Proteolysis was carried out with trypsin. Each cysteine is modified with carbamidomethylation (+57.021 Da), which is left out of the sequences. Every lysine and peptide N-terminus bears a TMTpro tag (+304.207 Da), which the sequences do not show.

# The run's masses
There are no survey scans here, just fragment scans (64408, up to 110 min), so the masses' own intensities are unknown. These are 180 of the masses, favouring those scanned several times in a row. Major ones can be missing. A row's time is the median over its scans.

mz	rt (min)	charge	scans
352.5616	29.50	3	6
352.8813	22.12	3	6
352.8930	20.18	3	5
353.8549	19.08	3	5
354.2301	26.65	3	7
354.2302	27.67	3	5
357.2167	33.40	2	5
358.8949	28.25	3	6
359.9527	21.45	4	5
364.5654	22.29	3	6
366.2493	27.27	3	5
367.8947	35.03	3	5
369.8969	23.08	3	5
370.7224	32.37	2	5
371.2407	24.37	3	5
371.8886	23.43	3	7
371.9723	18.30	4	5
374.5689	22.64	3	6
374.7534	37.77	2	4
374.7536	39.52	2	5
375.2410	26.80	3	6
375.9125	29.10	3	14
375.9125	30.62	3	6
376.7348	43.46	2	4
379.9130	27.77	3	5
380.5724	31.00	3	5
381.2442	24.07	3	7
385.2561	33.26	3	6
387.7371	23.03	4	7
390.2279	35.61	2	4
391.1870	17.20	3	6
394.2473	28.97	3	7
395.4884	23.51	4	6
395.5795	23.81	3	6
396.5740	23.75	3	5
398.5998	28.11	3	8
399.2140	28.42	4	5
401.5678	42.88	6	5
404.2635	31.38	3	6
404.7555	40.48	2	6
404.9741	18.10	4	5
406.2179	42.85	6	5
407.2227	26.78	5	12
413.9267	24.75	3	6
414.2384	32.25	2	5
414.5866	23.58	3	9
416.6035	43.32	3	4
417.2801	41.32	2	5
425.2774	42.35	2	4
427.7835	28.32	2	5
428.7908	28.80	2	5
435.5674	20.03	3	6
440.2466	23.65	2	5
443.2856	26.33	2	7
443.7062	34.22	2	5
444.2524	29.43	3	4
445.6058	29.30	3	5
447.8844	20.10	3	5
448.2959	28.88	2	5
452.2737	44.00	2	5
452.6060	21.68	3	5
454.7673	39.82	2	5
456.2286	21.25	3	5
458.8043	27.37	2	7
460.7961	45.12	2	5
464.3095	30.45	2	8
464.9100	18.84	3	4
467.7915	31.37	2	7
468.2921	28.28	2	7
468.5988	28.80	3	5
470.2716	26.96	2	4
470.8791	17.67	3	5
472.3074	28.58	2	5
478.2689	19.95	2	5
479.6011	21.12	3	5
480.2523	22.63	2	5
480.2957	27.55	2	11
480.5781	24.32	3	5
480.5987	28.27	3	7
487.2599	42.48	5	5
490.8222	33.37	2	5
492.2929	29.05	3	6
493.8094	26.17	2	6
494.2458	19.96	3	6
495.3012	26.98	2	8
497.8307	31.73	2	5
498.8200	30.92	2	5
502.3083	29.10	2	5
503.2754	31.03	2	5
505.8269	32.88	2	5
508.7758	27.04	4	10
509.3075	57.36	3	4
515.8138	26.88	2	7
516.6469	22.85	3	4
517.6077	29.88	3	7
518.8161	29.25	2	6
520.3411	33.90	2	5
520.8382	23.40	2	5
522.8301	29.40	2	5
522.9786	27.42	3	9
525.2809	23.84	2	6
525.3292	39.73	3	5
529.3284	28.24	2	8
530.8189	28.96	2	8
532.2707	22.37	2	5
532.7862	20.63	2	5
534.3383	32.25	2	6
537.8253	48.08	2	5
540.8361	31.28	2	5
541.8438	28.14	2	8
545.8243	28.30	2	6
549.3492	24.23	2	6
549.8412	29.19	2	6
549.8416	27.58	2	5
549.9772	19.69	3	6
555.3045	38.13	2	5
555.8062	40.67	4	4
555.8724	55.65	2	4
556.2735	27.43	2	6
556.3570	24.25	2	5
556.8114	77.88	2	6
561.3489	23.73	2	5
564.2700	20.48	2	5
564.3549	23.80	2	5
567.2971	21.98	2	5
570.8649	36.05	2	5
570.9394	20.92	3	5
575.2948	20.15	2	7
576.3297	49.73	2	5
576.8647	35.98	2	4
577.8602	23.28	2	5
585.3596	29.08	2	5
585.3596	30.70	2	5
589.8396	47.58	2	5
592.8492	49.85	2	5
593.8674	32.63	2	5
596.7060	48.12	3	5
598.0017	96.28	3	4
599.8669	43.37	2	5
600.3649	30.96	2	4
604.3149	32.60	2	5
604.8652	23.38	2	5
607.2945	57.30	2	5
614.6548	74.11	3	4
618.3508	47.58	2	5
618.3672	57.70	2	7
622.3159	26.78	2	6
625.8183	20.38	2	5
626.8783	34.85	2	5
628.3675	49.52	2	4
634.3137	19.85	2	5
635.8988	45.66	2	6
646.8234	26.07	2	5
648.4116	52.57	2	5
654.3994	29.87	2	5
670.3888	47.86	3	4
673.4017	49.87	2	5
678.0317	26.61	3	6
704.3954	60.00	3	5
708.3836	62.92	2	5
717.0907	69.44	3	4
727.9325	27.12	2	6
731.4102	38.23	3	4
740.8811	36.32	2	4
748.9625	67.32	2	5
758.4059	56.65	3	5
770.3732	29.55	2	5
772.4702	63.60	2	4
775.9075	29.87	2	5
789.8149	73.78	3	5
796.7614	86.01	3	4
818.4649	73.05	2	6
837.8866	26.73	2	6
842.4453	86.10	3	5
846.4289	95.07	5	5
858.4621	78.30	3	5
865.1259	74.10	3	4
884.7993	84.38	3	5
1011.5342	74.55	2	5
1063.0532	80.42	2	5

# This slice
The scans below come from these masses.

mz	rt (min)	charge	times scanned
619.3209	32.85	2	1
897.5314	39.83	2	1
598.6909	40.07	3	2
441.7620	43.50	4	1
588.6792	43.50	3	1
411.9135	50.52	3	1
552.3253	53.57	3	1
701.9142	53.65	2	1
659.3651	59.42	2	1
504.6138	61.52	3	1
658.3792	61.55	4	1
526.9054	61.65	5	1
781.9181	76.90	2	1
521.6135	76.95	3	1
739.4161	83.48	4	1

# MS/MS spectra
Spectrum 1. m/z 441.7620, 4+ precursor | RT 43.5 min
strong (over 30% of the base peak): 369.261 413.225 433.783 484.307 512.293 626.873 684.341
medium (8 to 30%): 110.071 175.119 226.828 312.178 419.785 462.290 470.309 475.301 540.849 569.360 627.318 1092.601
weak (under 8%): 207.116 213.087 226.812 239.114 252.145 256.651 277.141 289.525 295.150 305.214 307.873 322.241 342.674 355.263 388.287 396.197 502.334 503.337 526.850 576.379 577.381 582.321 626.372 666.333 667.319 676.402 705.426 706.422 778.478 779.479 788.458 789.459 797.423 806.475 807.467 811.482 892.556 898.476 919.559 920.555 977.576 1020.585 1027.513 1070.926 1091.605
Best hit: KETLGDVTHR, confident
Peak labels:
b3++: 484.307
b2++: 433.783
b6++: 626.873
y3: 413.225
y6: 684.341
b1++: 369.261
y4: 512.293
b3-H2O++: 475.301
y1: 175.119
b5++: 569.360
y2: 312.178
y5: 627.318
b4++: 540.849
imm H: 110.071
y3-NH3: 396.197
y3++: 207.116
cleaved tag: 305.214
y7: 797.423
y2-NH3: 295.150
y6-NH3: 667.319
y6++: 342.674
internal-TH: 239.114
y4++: 256.651
y6-H2O: 666.333
b7++: 676.402
y8: 898.476
y9: 1027.513

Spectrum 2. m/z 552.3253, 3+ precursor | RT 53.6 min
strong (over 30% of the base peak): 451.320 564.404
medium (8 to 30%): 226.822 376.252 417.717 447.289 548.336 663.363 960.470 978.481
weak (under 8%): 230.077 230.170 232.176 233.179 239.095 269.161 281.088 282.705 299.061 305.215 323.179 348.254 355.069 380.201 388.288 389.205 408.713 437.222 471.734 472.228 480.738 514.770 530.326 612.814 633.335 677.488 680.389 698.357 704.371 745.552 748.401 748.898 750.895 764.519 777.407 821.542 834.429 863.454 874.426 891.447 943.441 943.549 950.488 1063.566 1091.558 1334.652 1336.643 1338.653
Best hit: AATDNGGSLIK, confident
Peak labels:
y1: 451.320
y2: 564.404
b4: 663.363
b2: 447.289
b8-H2O: 960.470
b1: 376.252
b3: 548.336
b8: 978.481
cleaved tag: 305.215
b5: 777.407
y3: 677.488
b7: 891.447
b6: 834.429
b3-H2O: 530.326
b7-NH3: 874.426
internal-DN: 230.077
a8: 950.488
y2++: 282.705
a1: 348.254
y4: 764.519
a9: 1063.566
a7: 863.454
b9: 1091.558
y5: 821.542

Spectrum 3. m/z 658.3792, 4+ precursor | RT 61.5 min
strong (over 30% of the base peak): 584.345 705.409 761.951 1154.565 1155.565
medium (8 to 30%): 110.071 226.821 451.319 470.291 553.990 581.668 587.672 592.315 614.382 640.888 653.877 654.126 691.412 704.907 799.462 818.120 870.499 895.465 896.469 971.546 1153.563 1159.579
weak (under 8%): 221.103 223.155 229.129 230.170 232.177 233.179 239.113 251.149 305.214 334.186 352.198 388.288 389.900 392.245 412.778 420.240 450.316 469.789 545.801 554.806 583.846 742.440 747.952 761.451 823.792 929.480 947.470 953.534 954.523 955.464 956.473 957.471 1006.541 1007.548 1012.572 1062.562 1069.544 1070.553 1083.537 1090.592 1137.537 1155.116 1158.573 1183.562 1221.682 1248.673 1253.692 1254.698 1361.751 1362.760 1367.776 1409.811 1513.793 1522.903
Best hit: SKDIDIELHTAGQYK, confident
Peak labels:
b7++: 705.409
b8++: 761.951
b5++: 584.345
imm H: 110.071
y4: 799.462
y1: 451.319
y2: 614.382
y5: 870.499
b6++: 640.888
y6: 971.546
b3++: 470.291
y13-NH3++: 895.465
b10+++: 587.672
b9+++: 553.990
parent-H2O++++: 653.877
parent-NH3++++: 654.126
y7-H2O++: 545.801
y7++: 554.806
y3: 742.440
cleaved tag: 305.214
internal-LH: 251.149
internal-HT: 239.113
y6-NH3: 954.523
y6-H2O: 953.534
b2++: 412.778
b1: 392.245
internal-LHT-H2O: 334.186
internal-HT-H2O: 221.103
y8: 1221.682
internal-LH-CO: 223.155
internal-LHT: 352.198
b14++: 1090.592
b8: 1522.903
b7: 1409.811

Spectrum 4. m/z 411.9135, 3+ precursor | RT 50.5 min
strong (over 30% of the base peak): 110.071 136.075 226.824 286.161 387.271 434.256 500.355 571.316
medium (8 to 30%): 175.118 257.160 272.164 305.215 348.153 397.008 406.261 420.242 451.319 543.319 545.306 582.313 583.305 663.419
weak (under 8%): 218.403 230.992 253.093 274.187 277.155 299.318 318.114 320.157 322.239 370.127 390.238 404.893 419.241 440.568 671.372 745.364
Best hit: EHYLLVR, confident
Peak labels:
b1: 434.256
imm H: 110.071
y4: 500.355
imm Y: 136.075
b2: 571.316
b2++: 286.161
y3: 387.271
y1: 175.118
y5: 663.419
a2: 543.319
a1: 406.261
cleaved tag: 305.215
y2-NH3: 257.160
y2: 274.187
internal-YLL: 390.238
b2-H2O++: 277.155

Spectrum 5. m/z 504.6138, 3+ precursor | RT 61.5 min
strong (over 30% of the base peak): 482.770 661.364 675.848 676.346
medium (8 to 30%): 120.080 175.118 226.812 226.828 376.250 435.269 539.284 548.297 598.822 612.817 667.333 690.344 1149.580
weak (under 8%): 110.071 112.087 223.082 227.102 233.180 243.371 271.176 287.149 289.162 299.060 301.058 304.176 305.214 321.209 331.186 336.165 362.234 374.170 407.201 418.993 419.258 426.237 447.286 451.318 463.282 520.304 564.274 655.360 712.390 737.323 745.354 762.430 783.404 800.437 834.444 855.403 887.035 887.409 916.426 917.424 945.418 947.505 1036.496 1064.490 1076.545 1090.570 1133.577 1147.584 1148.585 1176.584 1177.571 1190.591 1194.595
Best hit: GGQ(deam)FRPEFLR, confident
Peak labels:
y5: 661.364
y7++: 482.770
y1: 175.118
b3: 548.297
b7++: 539.284
y3: 435.269
b8++: 612.817
imm F: 120.080
a3: 520.304
y7-NH3: 947.505
b2: 419.258
b5++: 426.237
y9-NH3: 1133.577
imm R-NH3: 112.087
y6-NH3: 800.437
y5++: 331.186
internal-PEF: 374.170
y2-NH3: 271.176
cleaved tag: 305.214
b1: 362.234
y8-NH3: 1076.545
b5-NH3: 834.444

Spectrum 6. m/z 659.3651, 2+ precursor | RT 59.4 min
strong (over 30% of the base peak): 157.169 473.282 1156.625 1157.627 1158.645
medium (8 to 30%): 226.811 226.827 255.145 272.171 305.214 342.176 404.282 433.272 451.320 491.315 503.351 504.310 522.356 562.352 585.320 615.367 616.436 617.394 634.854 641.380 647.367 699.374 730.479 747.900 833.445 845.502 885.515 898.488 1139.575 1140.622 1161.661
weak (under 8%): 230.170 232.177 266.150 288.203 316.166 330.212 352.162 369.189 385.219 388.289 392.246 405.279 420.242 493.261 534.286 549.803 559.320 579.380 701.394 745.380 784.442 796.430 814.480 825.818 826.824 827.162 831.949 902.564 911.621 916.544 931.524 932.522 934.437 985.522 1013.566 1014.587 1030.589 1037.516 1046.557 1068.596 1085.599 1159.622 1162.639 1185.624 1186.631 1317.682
Best hit: DNLWVNPR, probable
Peak labels:
y2-NH3: 255.145
y7: 898.488
cleaved tag: 305.214
y2: 272.171
b4: 833.445
b3: 647.367
y3-NH3: 369.189
b5: 932.522
b6: 1046.557
a1: 392.246
b1: 420.242
b2: 534.286
y6: 784.442
Probable co-eluting peptide: QALIDANLR (2+, m/z 659.39): y2 288.203, y4 473.282, b2 504.310, b3 617.394, y6 701.394, b4 730.479, y7 814.480, b5 845.502, y8 885.515, b6 916.544, b7 1030.589

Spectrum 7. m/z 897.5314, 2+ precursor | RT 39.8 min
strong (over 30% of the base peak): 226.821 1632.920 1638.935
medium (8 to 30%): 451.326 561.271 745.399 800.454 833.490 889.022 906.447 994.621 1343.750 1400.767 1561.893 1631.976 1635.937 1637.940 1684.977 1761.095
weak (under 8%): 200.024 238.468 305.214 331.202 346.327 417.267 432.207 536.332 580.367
Best hit: QKEGYEK, probable
Peak labels:
y4: 800.454
b6: 1343.750
b3: 994.621
parent-NH3++: 889.022
y1: 451.326
y2: 580.367

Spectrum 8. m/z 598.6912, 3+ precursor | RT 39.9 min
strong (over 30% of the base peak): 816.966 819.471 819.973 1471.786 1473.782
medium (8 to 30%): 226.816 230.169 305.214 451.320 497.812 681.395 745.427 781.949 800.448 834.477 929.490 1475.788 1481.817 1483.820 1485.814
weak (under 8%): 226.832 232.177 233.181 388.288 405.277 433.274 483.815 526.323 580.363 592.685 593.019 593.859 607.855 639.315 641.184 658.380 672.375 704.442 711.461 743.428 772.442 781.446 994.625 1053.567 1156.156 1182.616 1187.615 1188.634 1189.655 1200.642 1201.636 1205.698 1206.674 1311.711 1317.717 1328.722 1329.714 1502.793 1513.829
Same neutral mass as scan 7, at another charge and at about the same time. The peaks in common include scan 7's b3, y1, y2 and y4.
Best hit: QKEGYEK, confident
Peak labels:
y1: 451.320
y4: 800.448
y6++: 681.395
y5: 929.490
b3++: 497.812
cleaved tag: 305.214
y2: 580.363
b1: 433.274
b6++: 672.375
b5++: 607.855
y3: 743.428
b4++: 526.323
b3: 994.625
parent-NH3+++: 593.019
a1: 405.277
parent-H2O+++: 592.685

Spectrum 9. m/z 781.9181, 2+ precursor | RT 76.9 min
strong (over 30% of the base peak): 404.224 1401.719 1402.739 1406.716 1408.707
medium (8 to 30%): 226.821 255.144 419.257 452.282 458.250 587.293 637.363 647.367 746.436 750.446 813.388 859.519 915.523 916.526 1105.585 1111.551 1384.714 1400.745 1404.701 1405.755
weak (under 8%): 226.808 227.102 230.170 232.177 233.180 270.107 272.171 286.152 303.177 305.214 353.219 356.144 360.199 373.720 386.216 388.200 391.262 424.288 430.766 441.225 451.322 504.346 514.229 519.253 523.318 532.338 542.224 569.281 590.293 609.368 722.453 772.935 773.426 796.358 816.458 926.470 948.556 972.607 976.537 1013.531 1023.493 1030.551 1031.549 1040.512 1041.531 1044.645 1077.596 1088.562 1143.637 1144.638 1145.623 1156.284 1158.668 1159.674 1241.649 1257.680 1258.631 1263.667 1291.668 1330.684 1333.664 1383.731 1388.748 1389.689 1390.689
Best hit: FANLPEEWPR, confident
Peak labels:
b4: 750.446
y3: 458.250
y4: 587.293
y6: 813.388
b3: 637.363
y9: 1111.551
b1: 452.282
b7: 1105.585
y2-NH3: 255.144
y2: 272.171
cleaved tag: 305.214
y8: 1040.512
internal-PEE: 356.144
y7: 926.470
b2: 523.318
a1: 424.288
b6: 976.537
a4: 722.453
internal-PEEW: 542.224
y6-NH3: 796.358
y8-NH3: 1023.493
y3-NH3: 441.225
b8: 1291.668
y4-H2O: 569.281
a3: 609.368
a8: 1263.667
b7-NH3: 1088.562
Probable co-eluting peptide: NIDVLIADTAGR (2+, m/z 781.45): y3 303.177, y4 404.224, y5 519.253, b2 532.338, b3 647.367, b4 746.436, y8 816.458, b5 859.519, y9 915.523, b6 972.607, y10 1030.551, y11 1143.637, b8 1158.668

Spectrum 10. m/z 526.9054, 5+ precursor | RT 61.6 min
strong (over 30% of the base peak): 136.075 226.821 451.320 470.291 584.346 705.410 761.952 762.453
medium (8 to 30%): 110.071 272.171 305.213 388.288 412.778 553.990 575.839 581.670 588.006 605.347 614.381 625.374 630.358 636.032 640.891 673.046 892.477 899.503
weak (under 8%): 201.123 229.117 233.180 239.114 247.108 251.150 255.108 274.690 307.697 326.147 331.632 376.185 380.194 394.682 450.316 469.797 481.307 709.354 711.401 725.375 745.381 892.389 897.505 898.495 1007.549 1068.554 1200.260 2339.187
The same neutral mass as scan 3, in a different charge state and at about the same time. The peaks in common include scan 3's b3++, b5++, b6++, b7++, b8++, b9+++, y1 and y2.
Best hit: SKDIDIELHTAGQYK, confident
Peak labels:
y1: 451.320
b3++: 470.291
b7++: 705.410
b5++: 584.346
imm Y: 136.075
b8++ isotope: 762.453
b8++: 761.952
y2: 614.381
imm H: 110.071
cleaved tag: 305.213
b9+++: 553.990
b5-NH3++: 575.839
b12+++: 630.358
b13+++: 673.046
b6++: 640.891
b2++: 412.778
internal-DI-CO: 201.123
internal-ELH: 380.194
internal-DI: 229.117
internal-HT: 239.114
y2++: 307.697
internal-LH: 251.150

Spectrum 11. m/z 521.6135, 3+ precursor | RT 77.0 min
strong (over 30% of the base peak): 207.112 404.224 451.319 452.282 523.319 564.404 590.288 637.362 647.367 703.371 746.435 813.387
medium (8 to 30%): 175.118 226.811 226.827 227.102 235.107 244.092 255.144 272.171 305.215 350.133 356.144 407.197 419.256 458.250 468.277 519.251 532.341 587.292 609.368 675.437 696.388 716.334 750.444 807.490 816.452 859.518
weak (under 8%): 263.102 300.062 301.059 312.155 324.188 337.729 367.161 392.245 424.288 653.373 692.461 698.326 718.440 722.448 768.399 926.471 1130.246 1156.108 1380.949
The same neutral mass as scan 9, at another charge and at about the same time. Shared peaks include that scan's b2, b3, b4, y2, y3, y4, y6 and y7.
Best hit: FANLPEEWPR, confident
Peak labels:
b3: 637.362
y6: 813.387
b2: 523.319
b1: 452.282
y4: 587.292
y5: 716.334
y3: 458.250
a3: 609.368
y6++: 407.197
y2-NH3: 255.144
internal-PEE: 356.144
y1: 175.118
b4: 750.444
y2: 272.171
cleaved tag: 305.215
y5-H2O: 698.326
a1: 424.288
a4: 722.448
y7: 926.471
Probable co-eluting peptide: NIDVLIADTAGR (3+, m/z 521.30): y4 404.224, y5 519.251, b2 532.341, y6 590.288, b3 647.367, y7 703.371, b4 746.435, y8 816.452, b5 859.518

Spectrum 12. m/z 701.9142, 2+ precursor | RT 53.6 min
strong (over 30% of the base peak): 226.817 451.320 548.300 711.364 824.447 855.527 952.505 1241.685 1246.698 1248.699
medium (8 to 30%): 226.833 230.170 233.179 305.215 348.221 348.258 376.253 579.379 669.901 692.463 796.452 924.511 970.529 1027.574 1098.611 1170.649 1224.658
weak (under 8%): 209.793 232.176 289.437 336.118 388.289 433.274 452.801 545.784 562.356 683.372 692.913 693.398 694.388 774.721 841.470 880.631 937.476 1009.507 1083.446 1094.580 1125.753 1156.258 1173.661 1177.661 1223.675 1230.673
Best hit: AGDYLQK, confident
Peak labels:
b3: 548.300
y1: 451.320
b4: 711.364
y4: 855.527
b5: 824.447
b6: 952.505
y2: 579.379
cleaved tag: 305.215
y6: 1027.574
b1: 376.253
y3: 692.463
a5: 796.452
a1: 348.258
a6: 924.511
y2-NH3: 562.356
parent-H2O++: 692.913
parent-NH3++: 693.398
a4: 683.372
internal-GDY: 336.118
b2: 433.274

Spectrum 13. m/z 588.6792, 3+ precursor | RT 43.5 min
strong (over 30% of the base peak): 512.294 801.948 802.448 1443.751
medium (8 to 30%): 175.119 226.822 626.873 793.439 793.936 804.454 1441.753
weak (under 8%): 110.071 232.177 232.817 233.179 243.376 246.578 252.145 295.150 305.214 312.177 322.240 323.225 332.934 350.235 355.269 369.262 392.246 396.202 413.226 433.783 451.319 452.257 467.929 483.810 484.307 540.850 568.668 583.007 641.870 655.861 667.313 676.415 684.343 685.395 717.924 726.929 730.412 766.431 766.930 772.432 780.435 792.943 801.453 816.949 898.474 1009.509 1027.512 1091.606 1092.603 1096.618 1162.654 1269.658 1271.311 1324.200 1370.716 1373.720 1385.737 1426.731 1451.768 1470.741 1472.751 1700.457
The same neutral mass as scan 1, at another charge and at about the same time. Shared peaks include scan 1's b6++, y1, y2, y3, y4, y6, y8 and y9.
Best hit: KETLGDVTHR, confident
Peak labels:
y4: 512.294
b6++: 626.873
y1: 175.119
parent-NH3+++: 583.007
y8: 898.474
y9: 1027.512
y6: 684.343
b8++: 726.929
imm H: 110.071
b3++: 484.307
cleaved tag: 305.214
b8-H2O++: 717.924
b2++: 433.783
b1++: 369.262
y2: 312.177
y2-NH3: 295.150
b4++: 540.850
y3: 413.226
y9-H2O: 1009.509
y6-NH3: 667.313
y3-NH3: 396.202

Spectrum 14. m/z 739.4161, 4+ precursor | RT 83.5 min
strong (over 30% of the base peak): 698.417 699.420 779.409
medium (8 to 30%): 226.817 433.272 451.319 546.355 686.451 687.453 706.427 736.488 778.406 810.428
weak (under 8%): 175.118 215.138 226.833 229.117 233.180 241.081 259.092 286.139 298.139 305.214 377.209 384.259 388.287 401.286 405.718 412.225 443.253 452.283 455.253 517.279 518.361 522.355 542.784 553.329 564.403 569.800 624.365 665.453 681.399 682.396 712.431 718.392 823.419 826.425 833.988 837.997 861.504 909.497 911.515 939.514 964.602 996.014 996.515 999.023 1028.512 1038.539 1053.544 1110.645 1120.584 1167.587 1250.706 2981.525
Best hit: FTAEGVQ(deam)EIDYKDIATLK, confident
Peak labels:
b5: 810.428
y1: 451.319
y4: 736.488
b6: 909.497
b8: 1167.587
y3: 665.453
y2: 564.403
b3: 624.365
cleaved tag: 305.214
b13++: 1053.544
y9++: 837.997
b2: 553.329
b7: 1038.539
b1: 452.283
y6: 964.602

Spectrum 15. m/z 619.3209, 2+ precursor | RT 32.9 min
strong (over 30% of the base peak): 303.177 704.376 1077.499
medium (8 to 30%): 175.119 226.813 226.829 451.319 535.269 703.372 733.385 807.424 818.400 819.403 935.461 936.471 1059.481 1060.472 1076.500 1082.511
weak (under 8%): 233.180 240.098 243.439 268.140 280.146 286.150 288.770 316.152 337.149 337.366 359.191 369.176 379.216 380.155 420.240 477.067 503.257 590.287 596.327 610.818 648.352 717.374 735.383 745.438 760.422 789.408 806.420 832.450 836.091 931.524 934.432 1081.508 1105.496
Best hit: DDLSAEQR, confident
Peak labels:
y2: 303.177
y6: 703.372
y7: 818.400
b2: 535.269
y1: 175.119
b6: 935.461
b4: 735.383
b3: 648.352
y2-NH3: 286.150
b5: 806.420
b1: 420.240
y4: 503.257
b4-H2O: 717.374
y5: 590.287
internal-DLS: 316.152

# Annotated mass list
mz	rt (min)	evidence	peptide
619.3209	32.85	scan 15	DDLSAEQR
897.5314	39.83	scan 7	QKEGYEK
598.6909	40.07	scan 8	QKEGYEK
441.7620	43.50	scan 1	KETLGDVTHR
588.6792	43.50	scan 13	KETLGDVTHR
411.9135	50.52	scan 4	EHYLLVR
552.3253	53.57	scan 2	AATDNGGSLIK
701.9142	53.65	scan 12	AGDYLQK
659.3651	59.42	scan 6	DNLWVNPR
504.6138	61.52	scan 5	GGQ(deam)FRPEFLR
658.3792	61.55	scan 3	SKDIDIELHTAGQYK
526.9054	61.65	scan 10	SKDIDIELHTAGQYK
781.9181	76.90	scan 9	FANLPEEWPR
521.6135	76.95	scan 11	FANLPEEWPR
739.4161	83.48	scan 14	FTAEGVQ(deam)EIDYKDIATLK